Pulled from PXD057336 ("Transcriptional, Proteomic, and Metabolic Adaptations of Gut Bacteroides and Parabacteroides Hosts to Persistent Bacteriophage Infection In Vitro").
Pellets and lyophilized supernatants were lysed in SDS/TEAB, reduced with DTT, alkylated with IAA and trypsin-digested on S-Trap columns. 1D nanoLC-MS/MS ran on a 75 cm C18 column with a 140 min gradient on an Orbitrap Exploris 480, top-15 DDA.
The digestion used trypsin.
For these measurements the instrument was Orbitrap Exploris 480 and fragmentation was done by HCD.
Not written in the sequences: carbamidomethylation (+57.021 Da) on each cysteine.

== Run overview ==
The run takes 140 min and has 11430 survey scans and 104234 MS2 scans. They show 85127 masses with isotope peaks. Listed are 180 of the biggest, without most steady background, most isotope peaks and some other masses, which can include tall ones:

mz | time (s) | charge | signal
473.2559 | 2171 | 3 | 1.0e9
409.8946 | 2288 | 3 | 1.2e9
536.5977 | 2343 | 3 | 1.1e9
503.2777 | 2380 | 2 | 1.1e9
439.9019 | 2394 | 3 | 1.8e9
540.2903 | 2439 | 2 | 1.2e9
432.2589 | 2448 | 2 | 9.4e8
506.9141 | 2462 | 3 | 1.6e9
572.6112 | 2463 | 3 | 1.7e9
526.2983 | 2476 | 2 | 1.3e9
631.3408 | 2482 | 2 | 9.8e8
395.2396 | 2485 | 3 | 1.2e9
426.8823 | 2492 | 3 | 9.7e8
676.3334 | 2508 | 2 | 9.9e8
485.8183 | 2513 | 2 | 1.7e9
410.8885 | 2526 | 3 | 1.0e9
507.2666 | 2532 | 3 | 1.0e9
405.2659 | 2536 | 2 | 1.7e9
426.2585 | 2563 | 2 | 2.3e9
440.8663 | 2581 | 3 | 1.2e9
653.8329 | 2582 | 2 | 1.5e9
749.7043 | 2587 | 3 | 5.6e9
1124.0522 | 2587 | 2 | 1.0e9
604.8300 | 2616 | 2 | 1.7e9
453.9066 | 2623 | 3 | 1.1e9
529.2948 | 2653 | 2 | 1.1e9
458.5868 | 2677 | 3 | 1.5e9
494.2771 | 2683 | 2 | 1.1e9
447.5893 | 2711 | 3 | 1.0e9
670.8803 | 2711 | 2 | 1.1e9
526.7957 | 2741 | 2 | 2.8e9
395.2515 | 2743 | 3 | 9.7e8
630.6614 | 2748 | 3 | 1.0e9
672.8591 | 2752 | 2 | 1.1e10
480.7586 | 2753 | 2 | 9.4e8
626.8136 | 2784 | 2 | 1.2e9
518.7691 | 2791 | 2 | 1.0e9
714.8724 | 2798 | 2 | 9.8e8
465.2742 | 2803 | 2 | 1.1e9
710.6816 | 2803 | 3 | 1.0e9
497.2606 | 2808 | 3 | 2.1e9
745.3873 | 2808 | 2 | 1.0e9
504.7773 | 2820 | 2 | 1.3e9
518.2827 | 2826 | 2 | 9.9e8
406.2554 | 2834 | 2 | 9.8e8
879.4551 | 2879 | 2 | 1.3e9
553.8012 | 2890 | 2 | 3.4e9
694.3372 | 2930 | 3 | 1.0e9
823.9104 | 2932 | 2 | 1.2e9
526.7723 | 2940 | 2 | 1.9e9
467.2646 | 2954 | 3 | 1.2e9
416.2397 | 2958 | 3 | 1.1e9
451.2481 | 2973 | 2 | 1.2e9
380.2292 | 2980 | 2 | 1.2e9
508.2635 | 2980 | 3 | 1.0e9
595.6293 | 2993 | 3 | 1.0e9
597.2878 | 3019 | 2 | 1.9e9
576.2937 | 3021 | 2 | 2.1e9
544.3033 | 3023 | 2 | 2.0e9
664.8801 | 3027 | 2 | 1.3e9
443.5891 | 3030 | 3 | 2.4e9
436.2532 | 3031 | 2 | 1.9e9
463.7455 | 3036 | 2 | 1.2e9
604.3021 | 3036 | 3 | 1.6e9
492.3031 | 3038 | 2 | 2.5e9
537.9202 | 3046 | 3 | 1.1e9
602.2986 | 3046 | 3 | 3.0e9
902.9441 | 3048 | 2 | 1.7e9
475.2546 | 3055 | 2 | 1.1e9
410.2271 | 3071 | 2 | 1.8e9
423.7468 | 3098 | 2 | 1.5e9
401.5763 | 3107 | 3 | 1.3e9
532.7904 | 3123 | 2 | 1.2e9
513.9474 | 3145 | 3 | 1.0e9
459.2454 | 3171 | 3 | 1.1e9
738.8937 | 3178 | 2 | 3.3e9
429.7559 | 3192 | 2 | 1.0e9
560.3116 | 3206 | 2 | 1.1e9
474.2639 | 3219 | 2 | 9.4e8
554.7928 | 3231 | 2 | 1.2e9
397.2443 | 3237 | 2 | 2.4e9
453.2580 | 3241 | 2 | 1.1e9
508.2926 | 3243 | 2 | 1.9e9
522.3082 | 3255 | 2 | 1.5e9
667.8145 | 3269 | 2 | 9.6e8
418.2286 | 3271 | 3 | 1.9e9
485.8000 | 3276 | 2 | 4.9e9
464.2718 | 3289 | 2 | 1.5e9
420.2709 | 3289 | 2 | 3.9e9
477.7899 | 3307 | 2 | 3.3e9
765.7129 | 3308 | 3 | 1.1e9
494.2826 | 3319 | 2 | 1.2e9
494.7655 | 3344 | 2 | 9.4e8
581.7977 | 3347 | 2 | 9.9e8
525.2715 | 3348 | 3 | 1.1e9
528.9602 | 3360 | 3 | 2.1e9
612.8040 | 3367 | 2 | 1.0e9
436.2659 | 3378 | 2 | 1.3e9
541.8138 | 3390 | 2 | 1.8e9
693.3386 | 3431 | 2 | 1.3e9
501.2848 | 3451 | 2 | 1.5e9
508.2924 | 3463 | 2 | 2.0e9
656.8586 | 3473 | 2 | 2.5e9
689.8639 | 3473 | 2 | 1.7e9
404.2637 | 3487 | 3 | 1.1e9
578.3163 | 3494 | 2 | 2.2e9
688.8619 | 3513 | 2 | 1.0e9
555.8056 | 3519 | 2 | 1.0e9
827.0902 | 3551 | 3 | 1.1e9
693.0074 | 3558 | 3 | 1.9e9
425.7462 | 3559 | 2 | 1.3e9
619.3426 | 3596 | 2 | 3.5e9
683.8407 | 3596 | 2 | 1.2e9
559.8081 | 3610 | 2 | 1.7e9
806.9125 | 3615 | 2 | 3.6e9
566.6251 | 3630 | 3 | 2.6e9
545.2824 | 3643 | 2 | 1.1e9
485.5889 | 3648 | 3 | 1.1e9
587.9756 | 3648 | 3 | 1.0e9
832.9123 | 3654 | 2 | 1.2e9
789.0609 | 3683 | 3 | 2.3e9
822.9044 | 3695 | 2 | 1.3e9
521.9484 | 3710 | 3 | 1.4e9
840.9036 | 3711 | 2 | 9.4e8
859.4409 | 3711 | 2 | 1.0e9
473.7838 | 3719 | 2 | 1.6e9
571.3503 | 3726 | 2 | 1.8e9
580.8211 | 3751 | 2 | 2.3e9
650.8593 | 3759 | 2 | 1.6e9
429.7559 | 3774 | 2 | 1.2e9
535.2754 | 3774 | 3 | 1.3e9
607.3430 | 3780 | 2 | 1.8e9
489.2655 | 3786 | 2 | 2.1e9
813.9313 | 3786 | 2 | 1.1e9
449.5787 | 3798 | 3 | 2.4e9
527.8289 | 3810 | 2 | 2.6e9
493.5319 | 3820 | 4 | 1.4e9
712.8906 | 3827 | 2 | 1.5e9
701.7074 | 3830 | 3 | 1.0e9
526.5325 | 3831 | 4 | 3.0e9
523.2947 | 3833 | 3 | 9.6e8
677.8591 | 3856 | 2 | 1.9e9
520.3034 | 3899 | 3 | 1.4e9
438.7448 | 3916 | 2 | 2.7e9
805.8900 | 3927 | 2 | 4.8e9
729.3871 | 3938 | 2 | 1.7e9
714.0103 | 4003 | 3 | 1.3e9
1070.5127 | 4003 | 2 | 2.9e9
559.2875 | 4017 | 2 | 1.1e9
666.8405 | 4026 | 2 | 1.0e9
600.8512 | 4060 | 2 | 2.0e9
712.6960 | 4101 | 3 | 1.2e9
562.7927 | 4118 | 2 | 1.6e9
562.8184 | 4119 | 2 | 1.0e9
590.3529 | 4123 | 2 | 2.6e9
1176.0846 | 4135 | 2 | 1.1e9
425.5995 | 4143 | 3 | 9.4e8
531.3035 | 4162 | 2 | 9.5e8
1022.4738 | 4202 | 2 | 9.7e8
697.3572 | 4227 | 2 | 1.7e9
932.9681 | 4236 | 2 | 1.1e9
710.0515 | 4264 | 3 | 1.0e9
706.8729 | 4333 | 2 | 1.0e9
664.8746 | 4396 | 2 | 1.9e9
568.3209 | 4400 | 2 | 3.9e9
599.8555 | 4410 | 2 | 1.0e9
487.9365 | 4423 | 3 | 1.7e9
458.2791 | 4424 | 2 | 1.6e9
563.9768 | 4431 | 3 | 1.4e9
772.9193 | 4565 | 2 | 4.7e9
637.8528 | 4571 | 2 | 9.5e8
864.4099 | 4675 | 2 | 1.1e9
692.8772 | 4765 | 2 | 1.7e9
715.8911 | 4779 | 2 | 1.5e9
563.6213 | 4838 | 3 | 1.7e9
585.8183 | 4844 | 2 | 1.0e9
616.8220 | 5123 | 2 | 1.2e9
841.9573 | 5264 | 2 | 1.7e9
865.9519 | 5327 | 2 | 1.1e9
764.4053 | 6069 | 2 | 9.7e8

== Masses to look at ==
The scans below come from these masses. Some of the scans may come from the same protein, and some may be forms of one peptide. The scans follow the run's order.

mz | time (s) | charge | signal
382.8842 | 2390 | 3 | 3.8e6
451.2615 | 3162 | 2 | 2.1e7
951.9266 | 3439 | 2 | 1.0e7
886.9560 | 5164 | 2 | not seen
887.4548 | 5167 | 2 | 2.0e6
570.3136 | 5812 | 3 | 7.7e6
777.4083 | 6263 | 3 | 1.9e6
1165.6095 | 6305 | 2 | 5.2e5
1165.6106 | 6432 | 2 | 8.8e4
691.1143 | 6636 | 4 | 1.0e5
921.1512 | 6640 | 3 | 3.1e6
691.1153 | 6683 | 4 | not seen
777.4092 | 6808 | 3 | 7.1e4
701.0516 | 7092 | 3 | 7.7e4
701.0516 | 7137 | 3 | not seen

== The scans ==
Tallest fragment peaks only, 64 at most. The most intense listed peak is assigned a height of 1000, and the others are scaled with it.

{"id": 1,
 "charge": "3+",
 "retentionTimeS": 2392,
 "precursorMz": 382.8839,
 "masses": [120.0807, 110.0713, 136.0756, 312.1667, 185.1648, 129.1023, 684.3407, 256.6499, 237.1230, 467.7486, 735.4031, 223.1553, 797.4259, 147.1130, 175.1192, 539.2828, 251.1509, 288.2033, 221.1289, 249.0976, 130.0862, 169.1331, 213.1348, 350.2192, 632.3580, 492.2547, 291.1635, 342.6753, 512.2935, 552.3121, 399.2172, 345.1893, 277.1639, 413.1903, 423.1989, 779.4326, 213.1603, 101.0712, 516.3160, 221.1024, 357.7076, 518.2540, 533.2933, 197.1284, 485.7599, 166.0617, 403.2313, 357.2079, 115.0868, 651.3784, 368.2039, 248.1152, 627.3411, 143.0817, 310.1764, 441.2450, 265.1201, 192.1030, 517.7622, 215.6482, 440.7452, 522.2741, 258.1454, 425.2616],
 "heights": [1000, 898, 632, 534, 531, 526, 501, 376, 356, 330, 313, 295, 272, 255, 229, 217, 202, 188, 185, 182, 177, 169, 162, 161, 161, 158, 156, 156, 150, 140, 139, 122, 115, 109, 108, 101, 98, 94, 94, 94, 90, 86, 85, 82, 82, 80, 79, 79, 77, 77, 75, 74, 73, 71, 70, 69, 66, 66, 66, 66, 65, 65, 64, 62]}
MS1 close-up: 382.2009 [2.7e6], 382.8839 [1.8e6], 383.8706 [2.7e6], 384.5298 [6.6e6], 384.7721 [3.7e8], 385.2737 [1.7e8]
Peptide call: IVHIGDSHIR (prob. 99%)
Protein: SGNH hydrolase-type esterase domain-containing protein (BILFYP9_00552, A0A6N2RCT6, Bacteroides intestinalis)
Ions assigned: imm H at 110.0713 | y1 at 175.1192 | a2 at 185.1648 | y3^2 at 213.1348 | b2 at 213.1603 | y4^2 at 256.6499 | y2 at 288.2033 | y8^3 at 312.1667 | y6^2 at 342.6753 | y9^3 at 345.1893 | b3 at 350.2192 | y7^2 at 399.2172 | int(HIGD) at 423.1989 | y3 at 425.2616 | y8^2 at 467.7486 | y4 at 512.2935 | y6 at 684.3407 | y7 at 797.4259

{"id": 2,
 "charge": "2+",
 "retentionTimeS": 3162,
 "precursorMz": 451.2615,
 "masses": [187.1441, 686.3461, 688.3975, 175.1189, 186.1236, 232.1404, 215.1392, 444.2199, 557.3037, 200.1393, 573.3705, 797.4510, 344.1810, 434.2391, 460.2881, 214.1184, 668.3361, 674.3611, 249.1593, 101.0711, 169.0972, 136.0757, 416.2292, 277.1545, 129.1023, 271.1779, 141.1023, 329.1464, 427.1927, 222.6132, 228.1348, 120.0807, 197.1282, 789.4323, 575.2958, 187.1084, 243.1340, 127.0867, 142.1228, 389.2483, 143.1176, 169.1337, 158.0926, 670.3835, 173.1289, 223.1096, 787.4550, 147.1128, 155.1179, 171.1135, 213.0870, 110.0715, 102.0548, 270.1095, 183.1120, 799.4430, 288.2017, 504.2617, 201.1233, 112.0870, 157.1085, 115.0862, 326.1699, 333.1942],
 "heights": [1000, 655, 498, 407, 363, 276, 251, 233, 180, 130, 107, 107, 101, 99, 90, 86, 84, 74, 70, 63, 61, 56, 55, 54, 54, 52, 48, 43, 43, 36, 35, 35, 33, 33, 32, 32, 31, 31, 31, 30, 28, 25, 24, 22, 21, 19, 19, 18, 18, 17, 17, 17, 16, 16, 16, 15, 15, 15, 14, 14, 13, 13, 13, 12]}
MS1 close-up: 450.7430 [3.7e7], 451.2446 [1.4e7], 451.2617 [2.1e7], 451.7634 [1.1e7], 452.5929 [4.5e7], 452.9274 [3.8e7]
Peptide call: NVDIATIR (prob. 90%)
Protein: Transcriptional regulator, AraC family (HMPREF2531_03940, A0A139KYF5, Bacteroides intestinalis)
Ions assigned: imm R-17 at 112.0870 | y1-18 at 157.1085 | y1-17 at 158.0926 | y1 at 175.1189 | a2 at 186.1236 | b2 at 214.1184 | y2-17 at 271.1779 | y2 at 288.2017 | b3 at 329.1464 | y3 at 389.2483 | y4 at 460.2881 | y5 at 573.3705 | y6-18 at 670.3835 | y6 at 688.3975 | y7 at 787.4550
Another precursor seems to contribute: TIELPDGR (2+, m/z 450.74): b2 at 215.1392 | y2 at 232.1404 | b3 at 344.1810 | y4 at 444.2199 | y5 at 557.3037 | y6 at 686.3461

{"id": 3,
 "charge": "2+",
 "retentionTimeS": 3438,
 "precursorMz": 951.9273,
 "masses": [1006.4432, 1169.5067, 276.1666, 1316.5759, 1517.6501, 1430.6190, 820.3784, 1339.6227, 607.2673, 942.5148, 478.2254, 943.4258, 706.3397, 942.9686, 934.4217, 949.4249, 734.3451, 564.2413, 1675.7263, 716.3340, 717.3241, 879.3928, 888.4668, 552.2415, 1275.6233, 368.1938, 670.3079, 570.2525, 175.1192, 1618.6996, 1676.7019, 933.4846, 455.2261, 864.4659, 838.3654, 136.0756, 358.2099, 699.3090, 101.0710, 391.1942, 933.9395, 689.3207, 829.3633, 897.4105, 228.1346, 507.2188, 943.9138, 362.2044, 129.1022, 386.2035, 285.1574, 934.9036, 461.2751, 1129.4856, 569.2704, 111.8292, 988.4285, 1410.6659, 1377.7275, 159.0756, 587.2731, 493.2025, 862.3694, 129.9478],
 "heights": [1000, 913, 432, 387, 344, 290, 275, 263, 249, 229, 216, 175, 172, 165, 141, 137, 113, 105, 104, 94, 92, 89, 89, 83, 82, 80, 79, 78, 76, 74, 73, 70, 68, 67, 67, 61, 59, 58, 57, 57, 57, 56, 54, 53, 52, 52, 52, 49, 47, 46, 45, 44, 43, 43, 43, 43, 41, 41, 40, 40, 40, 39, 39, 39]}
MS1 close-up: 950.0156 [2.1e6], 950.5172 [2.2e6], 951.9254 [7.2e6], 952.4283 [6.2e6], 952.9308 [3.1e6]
Peptide call: AGVGTSNFYGENVESDTR (prob. 99%)
Protein: Outer membrane protein beta-barrel domain-containing protein (BILFYP9_01964, A0A6N2U7P1, Bacteroides intestinalis)
Ions assigned: a2 at 101.0710 | imm Y at 136.0756 | int(GT) at 159.0756 | y1 at 175.1192 | b3 at 228.1346 | y2 at 276.1666 | b4 at 285.1574 | a5 at 358.2099 | b5-18 at 368.1938 | b5 at 386.2035 | y3 at 391.1942 | b6-18 at 455.2261 | y4 at 478.2254 | b7-18 at 569.2704 | b7-17 at 570.2525 | b7 at 587.2731 | y5 at 607.2673 | y6 at 706.3397 | b8-18 at 716.3340 | b8-17 at 717.3241 | b8 at 734.3451 | y7 at 820.3784 | y15-18^2 at 829.3633 | y15^2 at 838.3654 | b9-18 at 879.3928 | b9 at 897.4105 | y8 at 949.4249 | y9-18 at 988.4285 | y9 at 1006.4432 | y10 at 1169.5067 | y11 at 1316.5759 | y12 at 1430.6190 | y13 at 1517.6501 | y14 at 1618.6996 | y15 at 1675.7263

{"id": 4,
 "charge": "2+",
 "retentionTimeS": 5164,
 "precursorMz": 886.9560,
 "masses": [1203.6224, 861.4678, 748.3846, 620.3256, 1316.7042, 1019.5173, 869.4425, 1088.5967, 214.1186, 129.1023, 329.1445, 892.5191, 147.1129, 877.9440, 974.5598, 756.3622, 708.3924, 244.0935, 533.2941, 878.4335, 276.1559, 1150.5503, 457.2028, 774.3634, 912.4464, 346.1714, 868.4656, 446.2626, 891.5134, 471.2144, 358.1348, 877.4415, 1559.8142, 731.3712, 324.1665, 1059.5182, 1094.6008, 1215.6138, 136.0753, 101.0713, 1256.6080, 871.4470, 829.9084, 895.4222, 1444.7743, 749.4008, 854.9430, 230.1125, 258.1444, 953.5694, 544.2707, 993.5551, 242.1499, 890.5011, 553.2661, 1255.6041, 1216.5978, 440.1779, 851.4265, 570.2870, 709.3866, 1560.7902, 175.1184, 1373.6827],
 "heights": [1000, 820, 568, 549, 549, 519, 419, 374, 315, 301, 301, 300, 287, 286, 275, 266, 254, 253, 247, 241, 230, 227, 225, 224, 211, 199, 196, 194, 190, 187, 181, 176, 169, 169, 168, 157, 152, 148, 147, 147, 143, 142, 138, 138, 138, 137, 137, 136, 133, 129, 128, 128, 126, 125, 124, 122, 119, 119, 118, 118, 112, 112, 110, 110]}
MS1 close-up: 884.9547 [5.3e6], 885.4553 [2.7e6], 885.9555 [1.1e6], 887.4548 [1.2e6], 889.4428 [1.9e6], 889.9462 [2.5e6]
Peptide call: VNDQLDNLLQSSGIEK (prob. 99%)
Protein: Outer membrane protein beta-barrel domain-containing protein (BILFYP9_01964, A0A6N2U7P1, Bacteroides intestinalis)
Ions assigned: imm Q at 101.0713 | y1-18 at 129.1023 | y1 at 147.1129 | b2 at 214.1186 | int(QL) at 242.1499 | int(DQ) at 244.0935 | y2-18 at 258.1444 | y2 at 276.1559 | b3 at 329.1445 | int(NDQ) at 358.1348 | b4-17 at 440.1779 | y4 at 446.2626 | b4 at 457.2028 | y5 at 533.2941 | b5-17 at 553.2661 | b5 at 570.2870 | y6 at 620.3256 | y7 at 748.3846 | y8 at 861.4678 | precursor-18^2 at 877.9440 | precursor-17^2 at 878.4335 | b8-17 at 895.4222 | b8 at 912.4464 | y9 at 974.5598 | y10 at 1088.5967 | y11 at 1203.6224 | y12 at 1316.7042 | y13 at 1444.7743

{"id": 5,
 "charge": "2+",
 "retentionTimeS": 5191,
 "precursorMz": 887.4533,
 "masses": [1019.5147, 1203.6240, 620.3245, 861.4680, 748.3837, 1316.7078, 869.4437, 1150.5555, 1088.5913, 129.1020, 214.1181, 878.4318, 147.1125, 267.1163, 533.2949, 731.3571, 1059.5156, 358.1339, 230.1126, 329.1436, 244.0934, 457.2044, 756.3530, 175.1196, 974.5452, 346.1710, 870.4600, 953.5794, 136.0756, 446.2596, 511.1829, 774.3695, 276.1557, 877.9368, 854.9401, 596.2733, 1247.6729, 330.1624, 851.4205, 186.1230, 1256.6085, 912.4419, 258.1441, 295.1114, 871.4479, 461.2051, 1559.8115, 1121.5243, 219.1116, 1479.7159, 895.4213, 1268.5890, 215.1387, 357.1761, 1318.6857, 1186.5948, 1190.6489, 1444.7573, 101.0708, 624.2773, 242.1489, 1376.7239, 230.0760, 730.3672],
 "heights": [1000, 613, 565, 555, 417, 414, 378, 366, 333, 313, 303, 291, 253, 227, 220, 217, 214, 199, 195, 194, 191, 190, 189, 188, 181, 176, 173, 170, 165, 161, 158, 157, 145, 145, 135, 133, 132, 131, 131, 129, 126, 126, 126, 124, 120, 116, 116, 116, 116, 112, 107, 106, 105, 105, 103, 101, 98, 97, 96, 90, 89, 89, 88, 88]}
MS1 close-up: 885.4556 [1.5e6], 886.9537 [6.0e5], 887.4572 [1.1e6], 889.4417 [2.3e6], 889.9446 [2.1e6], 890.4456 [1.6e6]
Peptide call: VNDQLDNLLQSSGIEK with an M+1 precursor (prob. 99%)
Protein: Outer membrane protein beta-barrel domain-containing protein (BILFYP9_01964, A0A6N2U7P1, Bacteroides intestinalis)
Ions assigned: imm Q at 101.0708 | y1-18 at 129.1020 | y1 at 147.1125 | a2 at 186.1230 | b2 at 214.1181 | int(ND) at 230.0760 | int(QL) at 242.1489 | int(DQ) at 244.0934 | y2-18 at 258.1441 | y2 at 276.1557 | b3 at 329.1436 | int(DQL) at 357.1761 | int(NDQ) at 358.1339 | y4 at 446.2596 | b4 at 457.2044 | y5 at 533.2949 | y6 at 620.3245 | y7-18 at 730.3672 | y7-17 at 731.3571 | y7 at 748.3837 | y8 at 861.4680 | precursor-17^2 at 878.4318 | b8-17 at 895.4213 | b8 at 912.4419 | y9 at 974.5452 | y10 at 1088.5913 | y11-17 at 1186.5948 | y11 at 1203.6240 | y12 at 1316.7078 | y13 at 1444.7573

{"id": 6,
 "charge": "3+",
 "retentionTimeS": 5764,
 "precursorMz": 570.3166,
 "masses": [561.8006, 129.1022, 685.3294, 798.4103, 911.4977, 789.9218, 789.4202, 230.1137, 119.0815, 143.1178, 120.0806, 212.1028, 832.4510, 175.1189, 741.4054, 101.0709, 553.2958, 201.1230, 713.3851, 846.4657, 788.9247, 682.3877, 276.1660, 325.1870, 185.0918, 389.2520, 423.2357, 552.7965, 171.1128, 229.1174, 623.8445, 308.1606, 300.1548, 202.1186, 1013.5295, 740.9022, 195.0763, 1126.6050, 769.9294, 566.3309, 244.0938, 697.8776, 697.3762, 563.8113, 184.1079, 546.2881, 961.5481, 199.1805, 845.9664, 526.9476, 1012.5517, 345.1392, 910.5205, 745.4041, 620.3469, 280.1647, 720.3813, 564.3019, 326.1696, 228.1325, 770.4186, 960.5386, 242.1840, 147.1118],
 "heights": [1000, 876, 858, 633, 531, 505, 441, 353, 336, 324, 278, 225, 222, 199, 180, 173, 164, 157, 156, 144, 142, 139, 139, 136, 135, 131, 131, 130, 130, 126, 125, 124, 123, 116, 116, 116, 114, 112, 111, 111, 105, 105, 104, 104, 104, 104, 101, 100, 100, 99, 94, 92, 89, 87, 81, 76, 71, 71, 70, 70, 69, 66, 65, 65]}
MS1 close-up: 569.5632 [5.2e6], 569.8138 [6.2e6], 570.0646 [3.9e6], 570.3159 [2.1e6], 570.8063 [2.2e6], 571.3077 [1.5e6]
Peptide call: no reliable match
Some peaks fit a peptide that may have been co-isolated: QTIIDFFTR (2+, m/z 570.81): y1 at 175.1189 | b2 at 230.1137 | y2 at 276.1660 | y3 at 423.2357 | y5 at 685.3294 | y6 at 798.4103 | y7 at 911.4977 | y8 at 1012.5517

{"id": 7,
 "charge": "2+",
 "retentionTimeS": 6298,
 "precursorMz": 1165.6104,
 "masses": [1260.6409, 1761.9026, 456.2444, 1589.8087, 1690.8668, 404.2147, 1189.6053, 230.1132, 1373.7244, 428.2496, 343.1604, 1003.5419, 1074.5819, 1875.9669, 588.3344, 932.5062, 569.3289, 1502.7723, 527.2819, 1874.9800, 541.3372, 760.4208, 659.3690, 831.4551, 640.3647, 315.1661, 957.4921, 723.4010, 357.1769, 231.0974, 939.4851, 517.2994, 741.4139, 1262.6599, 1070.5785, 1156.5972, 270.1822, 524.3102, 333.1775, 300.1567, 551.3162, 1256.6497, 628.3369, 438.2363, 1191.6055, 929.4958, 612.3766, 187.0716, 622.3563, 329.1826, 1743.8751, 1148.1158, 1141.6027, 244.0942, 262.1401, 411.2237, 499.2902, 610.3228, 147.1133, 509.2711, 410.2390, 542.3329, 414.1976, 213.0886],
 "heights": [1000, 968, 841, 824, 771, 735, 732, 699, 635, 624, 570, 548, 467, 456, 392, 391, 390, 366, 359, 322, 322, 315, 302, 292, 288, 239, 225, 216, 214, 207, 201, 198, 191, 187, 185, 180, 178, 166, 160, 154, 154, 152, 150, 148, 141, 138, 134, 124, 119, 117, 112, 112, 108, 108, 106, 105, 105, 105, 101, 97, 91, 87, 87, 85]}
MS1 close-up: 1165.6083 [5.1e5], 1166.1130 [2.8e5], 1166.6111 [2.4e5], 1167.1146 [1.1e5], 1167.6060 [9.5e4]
Peptide call: IGEGVIATSELADAATATAAIAADK (prob. 99%)
Protein: Predicted methyltransferase (Contains TPR repeat) (ERS852429_03760, A0A174VVJ7, Parabacteroides distasonis)
Ions assigned: y1 at 147.1133 | int(GE) at 187.0716 | int(GEG) at 244.0942 | y2 at 262.1401 | int(GVI) at 270.1822 | b3 at 300.1567 | y3-18 at 315.1661 | a4 at 329.1826 | y3 at 333.1775 | int(GEGV) at 343.1604 | b4 at 357.1769 | y4 at 404.2147 | a5 at 428.2496 | b5-18 at 438.2363 | b5 at 456.2444 | y5-18 at 499.2902 | y5 at 517.2994 | a6 at 541.3372 | b6-18 at 551.3162 | b6 at 569.3289 | y6 at 588.3344 | a7 at 612.3766 | b7-18 at 622.3563 | b7 at 640.3647 | y7 at 659.3690 | b8-18 at 723.4010 | b8 at 741.4139 | y8 at 760.4208 | y9 at 831.4551 | a10 at 929.4958 | y10 at 932.5062 | b10-18 at 939.4851 | b10 at 957.4921 | y11 at 1003.5419 | b11 at 1070.5785 | y12 at 1074.5819 | b12 at 1141.6027 | precursor-18^2 at 1156.5972 | y13 at 1189.6053 | b13 at 1256.6497 | y14 at 1260.6409 | y15 at 1373.7244 | y16 at 1502.7723 | y17 at 1589.8087 | y18 at 1690.8668 | y19-18 at 1743.8751 | y19 at 1761.9026 | y20 at 1874.9800

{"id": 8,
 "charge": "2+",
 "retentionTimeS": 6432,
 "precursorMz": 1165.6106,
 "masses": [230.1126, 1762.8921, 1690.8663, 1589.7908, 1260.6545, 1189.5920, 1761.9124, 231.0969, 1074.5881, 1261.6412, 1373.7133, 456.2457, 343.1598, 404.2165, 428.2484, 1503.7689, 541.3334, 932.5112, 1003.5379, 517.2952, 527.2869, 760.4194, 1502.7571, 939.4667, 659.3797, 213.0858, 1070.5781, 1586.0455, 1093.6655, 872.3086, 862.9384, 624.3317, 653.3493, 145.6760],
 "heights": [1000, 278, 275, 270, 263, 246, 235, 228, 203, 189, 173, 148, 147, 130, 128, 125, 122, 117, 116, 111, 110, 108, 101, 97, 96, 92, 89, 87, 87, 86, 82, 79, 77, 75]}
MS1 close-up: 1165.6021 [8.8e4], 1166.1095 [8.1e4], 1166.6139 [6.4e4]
Same precursor as scan 7, but 2 min later. Shared peaks include scan 7's y12, y13, y14, y15, y16, y17, y18 and y19.
Peptide call: IGEGVIATSELADAATATAAIAADK (prob. 99%)
Protein: Predicted methyltransferase (Contains TPR repeat) (ERS852429_03760, A0A174VVJ7, Parabacteroides distasonis)
Ions assigned: int(GEGV) at 343.1598 | y4 at 404.2165 | a5 at 428.2484 | b5 at 456.2457 | y5 at 517.2952 | y7 at 659.3797 | y8 at 760.4194 | y10 at 932.5112 | b10-18 at 939.4667 | y11 at 1003.5379 | b11 at 1070.5781 | y12 at 1074.5881 | y13 at 1189.5920 | y14 at 1260.6545 | y15 at 1373.7133 | y16 at 1502.7571 | y16+i at 1503.7689 | y17 at 1589.7908 | y18 at 1690.8663 | y19 at 1761.9124

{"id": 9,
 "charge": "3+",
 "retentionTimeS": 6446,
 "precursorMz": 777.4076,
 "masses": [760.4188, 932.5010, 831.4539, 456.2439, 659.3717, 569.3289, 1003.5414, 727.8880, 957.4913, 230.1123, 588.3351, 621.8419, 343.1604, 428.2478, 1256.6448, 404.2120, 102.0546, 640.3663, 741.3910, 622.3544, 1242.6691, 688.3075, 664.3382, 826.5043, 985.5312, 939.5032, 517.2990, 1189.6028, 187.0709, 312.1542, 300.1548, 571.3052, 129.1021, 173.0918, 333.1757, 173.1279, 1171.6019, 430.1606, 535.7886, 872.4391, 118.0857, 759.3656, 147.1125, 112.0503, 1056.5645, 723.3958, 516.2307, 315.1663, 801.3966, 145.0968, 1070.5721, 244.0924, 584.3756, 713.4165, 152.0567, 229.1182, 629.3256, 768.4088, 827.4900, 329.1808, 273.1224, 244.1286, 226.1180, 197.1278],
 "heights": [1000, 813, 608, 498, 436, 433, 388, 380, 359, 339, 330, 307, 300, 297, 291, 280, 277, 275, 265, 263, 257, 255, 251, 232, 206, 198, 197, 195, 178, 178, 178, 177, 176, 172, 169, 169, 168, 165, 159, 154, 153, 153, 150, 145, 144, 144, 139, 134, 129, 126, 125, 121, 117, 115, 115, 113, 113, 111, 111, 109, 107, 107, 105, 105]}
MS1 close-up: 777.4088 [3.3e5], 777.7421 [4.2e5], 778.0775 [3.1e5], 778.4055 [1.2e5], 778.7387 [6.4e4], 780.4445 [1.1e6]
The same neutral mass as scan 7, at another charge, but 2 min later. Recurring here: that scan's y5, y6, y7, y8, y9, y10, y11 and y13.
Peptide call: IGEGVIATSELADAATATAAIAADK (prob. 99%)
Protein: Predicted methyltransferase (Contains TPR repeat) (ERS852429_03760, A0A174VVJ7, Parabacteroides distasonis)
Ions assigned: imm E at 102.0546 | y1-18 at 129.1021 | int(AT-28) at 145.0968 | y1 at 147.1125 | int(AT) at 173.0918 | int(GE) at 187.0709 | int(GEG) at 244.0924 | y2-18 at 244.1286 | b3 at 300.1548 | y3-18 at 315.1663 | y3 at 333.1757 | int(GEGV) at 343.1604 | y4 at 404.2120 | a5 at 428.2478 | b5 at 456.2439 | y5 at 517.2990 | b6 at 569.3289 | y6-17 at 571.3052 | y6 at 588.3351 | b7-18 at 622.3544 | b7 at 640.3663 | y7 at 659.3717 | b8-18 at 723.3958 | y8 at 760.4188 | y9 at 831.4539 | y19-18^2 at 872.4391 | y10 at 932.5010 | b10 at 957.4913 | y11-18 at 985.5312 | y11 at 1003.5414 | y12-18 at 1056.5645 | b11 at 1070.5721 | y13-18 at 1171.6019 | y13 at 1189.6028 | b13 at 1256.6448

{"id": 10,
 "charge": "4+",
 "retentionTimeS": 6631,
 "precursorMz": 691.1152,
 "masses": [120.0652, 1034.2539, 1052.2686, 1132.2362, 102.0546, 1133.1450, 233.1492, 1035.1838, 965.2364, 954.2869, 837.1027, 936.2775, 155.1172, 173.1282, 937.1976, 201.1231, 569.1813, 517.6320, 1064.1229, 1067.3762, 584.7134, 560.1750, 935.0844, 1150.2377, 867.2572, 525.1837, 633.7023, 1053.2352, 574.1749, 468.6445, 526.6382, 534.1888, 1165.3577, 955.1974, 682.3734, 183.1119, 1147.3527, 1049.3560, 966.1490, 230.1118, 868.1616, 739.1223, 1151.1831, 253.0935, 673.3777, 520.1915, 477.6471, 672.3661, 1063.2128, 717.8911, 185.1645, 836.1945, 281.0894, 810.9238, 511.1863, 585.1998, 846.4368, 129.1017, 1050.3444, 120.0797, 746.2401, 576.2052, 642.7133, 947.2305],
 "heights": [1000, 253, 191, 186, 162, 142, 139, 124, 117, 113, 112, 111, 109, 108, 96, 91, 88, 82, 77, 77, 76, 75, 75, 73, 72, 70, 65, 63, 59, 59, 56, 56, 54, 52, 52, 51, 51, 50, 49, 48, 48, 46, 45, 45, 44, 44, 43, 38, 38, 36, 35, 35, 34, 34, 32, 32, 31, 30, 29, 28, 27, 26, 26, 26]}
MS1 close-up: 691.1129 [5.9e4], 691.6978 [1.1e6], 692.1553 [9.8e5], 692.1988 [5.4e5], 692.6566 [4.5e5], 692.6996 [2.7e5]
Peptide call: IGEGVIATSELADAATATAAIAADKFQR (prob. 60%); alternatively none of these (prob. 40%)
Protein: Predicted methyltransferase (Contains TPR repeat) (ERS852429_03760, A0A174VVJ7, Parabacteroides distasonis), if the peptide is right
Ions assigned: imm E at 102.0546 | imm F at 120.0797 | y13-18^2 at 673.3777 | y13^2 at 682.3734 | y14^2 at 717.8911 | y16^2 at 810.9238 | y17^2 at 846.4368

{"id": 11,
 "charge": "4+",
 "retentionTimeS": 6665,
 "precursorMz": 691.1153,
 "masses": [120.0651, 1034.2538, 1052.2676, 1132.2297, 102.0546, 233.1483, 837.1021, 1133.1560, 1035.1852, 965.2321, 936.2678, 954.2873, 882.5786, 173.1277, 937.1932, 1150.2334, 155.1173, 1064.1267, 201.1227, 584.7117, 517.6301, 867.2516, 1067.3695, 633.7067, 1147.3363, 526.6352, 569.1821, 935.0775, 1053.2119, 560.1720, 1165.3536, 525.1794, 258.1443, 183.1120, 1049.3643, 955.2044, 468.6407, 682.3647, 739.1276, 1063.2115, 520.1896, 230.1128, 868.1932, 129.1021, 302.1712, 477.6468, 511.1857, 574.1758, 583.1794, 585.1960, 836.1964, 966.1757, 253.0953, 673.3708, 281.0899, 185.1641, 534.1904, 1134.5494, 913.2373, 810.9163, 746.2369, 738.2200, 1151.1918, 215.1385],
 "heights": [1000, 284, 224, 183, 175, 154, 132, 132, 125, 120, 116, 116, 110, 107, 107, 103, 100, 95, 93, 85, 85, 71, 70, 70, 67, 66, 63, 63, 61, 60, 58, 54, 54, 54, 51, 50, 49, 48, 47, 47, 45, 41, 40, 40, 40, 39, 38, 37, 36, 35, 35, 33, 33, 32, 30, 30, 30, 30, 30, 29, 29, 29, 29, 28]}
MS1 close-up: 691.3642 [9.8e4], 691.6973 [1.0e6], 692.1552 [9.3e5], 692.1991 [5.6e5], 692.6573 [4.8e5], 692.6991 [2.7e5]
Peptide call: IGEGVIATSELADAATATAAIAADKFQR (prob. 60%); alternatively none of these (prob. 40%)
Protein: Predicted methyltransferase (Contains TPR repeat) (ERS852429_03760, A0A174VVJ7, Parabacteroides distasonis), if the peptide is right
Ions assigned: imm E at 102.0546 | y13-18^2 at 673.3708 | y13^2 at 682.3647 | y16^2 at 810.9163

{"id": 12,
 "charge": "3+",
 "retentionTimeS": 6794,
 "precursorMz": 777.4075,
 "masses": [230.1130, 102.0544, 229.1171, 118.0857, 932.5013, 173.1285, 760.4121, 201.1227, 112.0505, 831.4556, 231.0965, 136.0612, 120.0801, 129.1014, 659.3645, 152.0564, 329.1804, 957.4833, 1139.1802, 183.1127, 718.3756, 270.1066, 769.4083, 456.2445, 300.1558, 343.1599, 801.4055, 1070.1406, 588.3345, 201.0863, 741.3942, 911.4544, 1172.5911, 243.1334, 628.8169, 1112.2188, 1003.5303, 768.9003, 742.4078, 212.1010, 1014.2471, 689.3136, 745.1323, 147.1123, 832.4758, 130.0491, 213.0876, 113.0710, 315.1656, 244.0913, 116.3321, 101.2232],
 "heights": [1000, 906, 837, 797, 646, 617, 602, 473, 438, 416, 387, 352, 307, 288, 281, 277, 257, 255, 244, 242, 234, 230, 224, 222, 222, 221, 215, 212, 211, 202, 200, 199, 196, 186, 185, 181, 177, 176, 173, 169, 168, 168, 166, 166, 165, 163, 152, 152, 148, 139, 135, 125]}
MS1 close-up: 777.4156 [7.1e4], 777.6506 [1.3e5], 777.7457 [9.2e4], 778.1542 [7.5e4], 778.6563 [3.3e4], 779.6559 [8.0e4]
Same precursor as scan 9, but 6 min later. Shared peaks include scan 9's b10, y1, y6, y7, y8, y9, y10 and y11.
Peptide call: IGEGVIATSELADAATATAAIAADK (prob. 90%)
Protein: Predicted methyltransferase (Contains TPR repeat) (ERS852429_03760, A0A174VVJ7, Parabacteroides distasonis)
Ions assigned: imm E at 102.0544 | y1-18 at 129.1014 | y1 at 147.1123 | int(GEG) at 244.0913 | b3 at 300.1558 | y3-18 at 315.1656 | int(GEGV) at 343.1599 | b5 at 456.2445 | y6 at 588.3345 | y7 at 659.3645 | y8-18 at 742.4078 | y8 at 760.4121 | y9 at 831.4556 | y10 at 932.5013 | b10 at 957.4833 | y11 at 1003.5303 | y13-17 at 1172.5911

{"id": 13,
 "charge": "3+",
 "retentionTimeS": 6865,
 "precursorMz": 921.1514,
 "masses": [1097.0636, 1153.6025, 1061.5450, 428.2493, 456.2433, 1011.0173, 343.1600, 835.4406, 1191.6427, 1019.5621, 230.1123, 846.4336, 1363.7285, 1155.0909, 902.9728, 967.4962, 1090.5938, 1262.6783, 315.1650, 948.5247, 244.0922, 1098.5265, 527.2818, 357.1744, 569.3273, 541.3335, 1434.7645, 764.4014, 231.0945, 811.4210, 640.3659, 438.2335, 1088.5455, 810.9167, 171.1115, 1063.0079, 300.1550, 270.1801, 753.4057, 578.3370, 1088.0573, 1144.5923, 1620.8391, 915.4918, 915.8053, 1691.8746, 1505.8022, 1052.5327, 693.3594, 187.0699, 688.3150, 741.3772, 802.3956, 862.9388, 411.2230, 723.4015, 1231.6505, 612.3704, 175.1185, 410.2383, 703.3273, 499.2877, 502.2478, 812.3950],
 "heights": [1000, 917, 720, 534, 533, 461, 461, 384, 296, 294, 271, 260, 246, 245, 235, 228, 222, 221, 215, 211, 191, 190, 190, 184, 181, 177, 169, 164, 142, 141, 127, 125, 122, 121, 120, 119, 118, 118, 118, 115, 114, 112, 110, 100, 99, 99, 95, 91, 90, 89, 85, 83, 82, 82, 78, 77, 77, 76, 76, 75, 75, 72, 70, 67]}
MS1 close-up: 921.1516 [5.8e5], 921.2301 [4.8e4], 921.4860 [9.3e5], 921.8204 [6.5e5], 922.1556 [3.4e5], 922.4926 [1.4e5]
Compared with scan 8, the neutral mass is about 431.23 Da heavier. Recurring here: that scan's b5. Shifted by that mass: that scan's y4 to 835.4406 (y7 here), y5 to 948.5247 (y8 here), y7 to 1090.5938 (y10 here), y8 to 1191.6427 (y11 here), y10 to 1363.7285 (y13 here).
Peptide call: IGEGVIATSELADAATATAAIAADKFQR (prob. 99%)
Protein: Predicted methyltransferase (Contains TPR repeat) (ERS852429_03760, A0A174VVJ7, Parabacteroides distasonis)
Ions assigned: b2 at 171.1115 | y1 at 175.1185 | int(GE) at 187.0699 | int(GEG) at 244.0922 | int(GVI) at 270.1801 | b3 at 300.1550 | int(ADK) at 315.1650 | int(GEGV) at 343.1600 | b4 at 357.1744 | a5 at 428.2493 | b5-18 at 438.2335 | b5 at 456.2433 | a6 at 541.3335 | b6 at 569.3273 | y4 at 578.3370 | a7 at 612.3704 | b7 at 640.3659 | y5 at 693.3594 | b8-18 at 723.4015 | y15^2 at 753.4057 | y6 at 764.4014 | y16-17^2 at 802.3956 | y16^2 at 810.9167 | y16^2+i at 811.4210 | y7 at 835.4406 | y17^2 at 846.4336 | y18^2 at 902.9728 | y8 at 948.5247 | y19^2 at 967.4962 | y20^2 at 1011.0173 | y9 at 1019.5621 | y21-18^2 at 1052.5327 | y21^2 at 1061.5450 | y22-18^2 at 1088.0573 | y22-17^2 at 1088.5455 | y10 at 1090.5938 | y22^2 at 1097.0636 | y23-18^2 at 1144.5923 | y23^2 at 1153.6025 | y11 at 1191.6427 | y25^2 at 1231.6505 | y12 at 1262.6783 | y13 at 1363.7285 | y14 at 1434.7645 | y15 at 1505.8022 | y16 at 1620.8391 | y17 at 1691.8746

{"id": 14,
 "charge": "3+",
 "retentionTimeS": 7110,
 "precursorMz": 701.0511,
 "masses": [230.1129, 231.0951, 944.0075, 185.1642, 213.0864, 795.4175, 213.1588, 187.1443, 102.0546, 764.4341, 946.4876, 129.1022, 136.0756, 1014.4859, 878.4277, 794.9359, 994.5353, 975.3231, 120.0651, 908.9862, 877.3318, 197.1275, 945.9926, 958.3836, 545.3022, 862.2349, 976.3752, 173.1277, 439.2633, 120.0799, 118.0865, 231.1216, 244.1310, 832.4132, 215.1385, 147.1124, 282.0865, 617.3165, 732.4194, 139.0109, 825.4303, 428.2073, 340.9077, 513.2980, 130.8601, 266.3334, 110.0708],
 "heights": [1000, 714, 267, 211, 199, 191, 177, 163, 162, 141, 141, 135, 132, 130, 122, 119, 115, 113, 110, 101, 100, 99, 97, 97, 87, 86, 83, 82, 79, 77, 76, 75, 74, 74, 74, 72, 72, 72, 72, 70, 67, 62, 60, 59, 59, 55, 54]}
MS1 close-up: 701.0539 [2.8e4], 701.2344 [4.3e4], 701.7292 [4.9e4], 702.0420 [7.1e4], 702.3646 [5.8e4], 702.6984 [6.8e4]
Peptide call: LTANIEIIGKSDDEISALAK (prob. 90%)
Protein: Predicted methyltransferase (Contains TPR repeat) (ERS852429_03760, A0A174VVJ7, Parabacteroides distasonis)
Ions assigned: imm E at 102.0546 | y1-18 at 129.1022 | y1 at 147.1124 | a2 at 187.1443 | b2-18 at 197.1275 | b2 at 215.1385 | b5 at 513.2980 | y12^2 at 617.3165 | y15^2 at 794.9359 | y18^2 at 944.0075 | y19^2 at 994.5353

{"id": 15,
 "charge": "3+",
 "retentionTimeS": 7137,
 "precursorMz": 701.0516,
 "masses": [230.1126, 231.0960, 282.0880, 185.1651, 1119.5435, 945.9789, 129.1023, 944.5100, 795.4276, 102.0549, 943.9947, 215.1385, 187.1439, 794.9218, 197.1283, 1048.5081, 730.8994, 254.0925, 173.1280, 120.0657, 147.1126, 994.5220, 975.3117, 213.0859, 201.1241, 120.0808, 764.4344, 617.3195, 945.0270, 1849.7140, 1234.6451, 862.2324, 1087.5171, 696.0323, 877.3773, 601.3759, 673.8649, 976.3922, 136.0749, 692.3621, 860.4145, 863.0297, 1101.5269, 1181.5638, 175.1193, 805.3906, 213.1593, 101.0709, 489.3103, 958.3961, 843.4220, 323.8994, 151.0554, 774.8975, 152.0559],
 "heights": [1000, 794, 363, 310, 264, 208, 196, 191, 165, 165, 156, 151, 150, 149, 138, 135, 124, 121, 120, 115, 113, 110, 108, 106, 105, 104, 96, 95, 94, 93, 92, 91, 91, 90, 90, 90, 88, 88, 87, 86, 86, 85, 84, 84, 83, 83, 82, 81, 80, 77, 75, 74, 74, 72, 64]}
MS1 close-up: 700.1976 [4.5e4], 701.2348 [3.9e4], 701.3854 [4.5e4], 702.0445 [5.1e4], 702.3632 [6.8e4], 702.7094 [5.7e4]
Same precursor as scan 14 and at about the same time. Shared peaks include scan 14's b2, y1, y12^2, y15^2, y18^2 and y19^2.
Peptide call: LTANIEIIGKSDDEISALAK (prob. 90%)
Protein: Predicted methyltransferase (Contains TPR repeat) (ERS852429_03760, A0A174VVJ7, Parabacteroides distasonis)
Ions assigned: imm E at 102.0549 | y1-18 at 129.1023 | y1 at 147.1126 | a2 at 187.1439 | b2-18 at 197.1283 | y2-17 at 201.1241 | b2 at 215.1385 | y5 at 489.3103 | y12^2 at 617.3195 | y13^2 at 673.8649 | y15^2 at 794.9218 | y15^2+i at 795.4276 | y18^2 at 943.9947 | y19^2 at 994.5220 | y10 at 1048.5081

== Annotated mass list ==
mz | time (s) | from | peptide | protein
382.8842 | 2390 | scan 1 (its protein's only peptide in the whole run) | IVHIGDSHIR | SGNH hydrolase-type esterase domain-containing protein (A0A6N2RCT6) (rests on one peptide)
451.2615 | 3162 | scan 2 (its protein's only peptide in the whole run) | NVDIATIR | Transcriptional regulator, AraC family (A0A139KYF5) (rests on one peptide)
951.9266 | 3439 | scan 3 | AGVGTSNFYGENVESDTR | Outer membrane protein beta-barrel domain-containing protein (A0A6N2U7P1)
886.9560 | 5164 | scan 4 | VNDQLDNLLQSSGIEK | Outer membrane protein beta-barrel domain-containing protein (A0A6N2U7P1)
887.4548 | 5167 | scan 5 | VNDQLDNLLQSSGIEK with an M+1 precursor | Outer membrane protein beta-barrel domain-containing protein (A0A6N2U7P1)
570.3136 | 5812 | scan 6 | no label | -
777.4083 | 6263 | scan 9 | IGEGVIATSELADAATATAAIAADK | Predicted methyltransferase (Contains TPR repeat) (A0A174VVJ7)
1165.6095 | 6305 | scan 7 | IGEGVIATSELADAATATAAIAADK | Predicted methyltransferase (Contains TPR repeat) (A0A174VVJ7)
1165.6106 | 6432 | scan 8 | IGEGVIATSELADAATATAAIAADK | Predicted methyltransferase (Contains TPR repeat) (A0A174VVJ7)
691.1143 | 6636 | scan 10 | IGEGVIATSELADAATATAAIAADKFQR (uncertain) | Predicted methyltransferase (Contains TPR repeat) (A0A174VVJ7), if the peptide is right
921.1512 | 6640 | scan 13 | IGEGVIATSELADAATATAAIAADKFQR | Predicted methyltransferase (Contains TPR repeat) (A0A174VVJ7)
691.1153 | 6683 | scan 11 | IGEGVIATSELADAATATAAIAADKFQR (uncertain) | Predicted methyltransferase (Contains TPR repeat) (A0A174VVJ7), if the peptide is right
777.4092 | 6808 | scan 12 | IGEGVIATSELADAATATAAIAADK | Predicted methyltransferase (Contains TPR repeat) (A0A174VVJ7)
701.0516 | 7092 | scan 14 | LTANIEIIGKSDDEISALAK | Predicted methyltransferase (Contains TPR repeat) (A0A174VVJ7)
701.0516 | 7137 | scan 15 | LTANIEIIGKSDDEISALAK | Predicted methyltransferase (Contains TPR repeat) (A0A174VVJ7)

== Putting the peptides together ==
- Scans 3, 4 and 5: 2 peptides of Outer membrane protein beta-barrel domain-containing protein (BILFYP9_01964, A0A6N2U7P1, Bacteroides intestinalis). These scans cover residues 29-46 and 194-209 of its 225 residues.
- Scans 7, 8, 9, 12, 13, 14 and 15: 3 peptides of Predicted methyltransferase (Contains TPR repeat) (ERS852429_03760, A0A174VVJ7, Parabacteroides distasonis). These scans cover residues 143-170 and 329-348 of its 563 residues. Scans 10 and 11 may belong here too.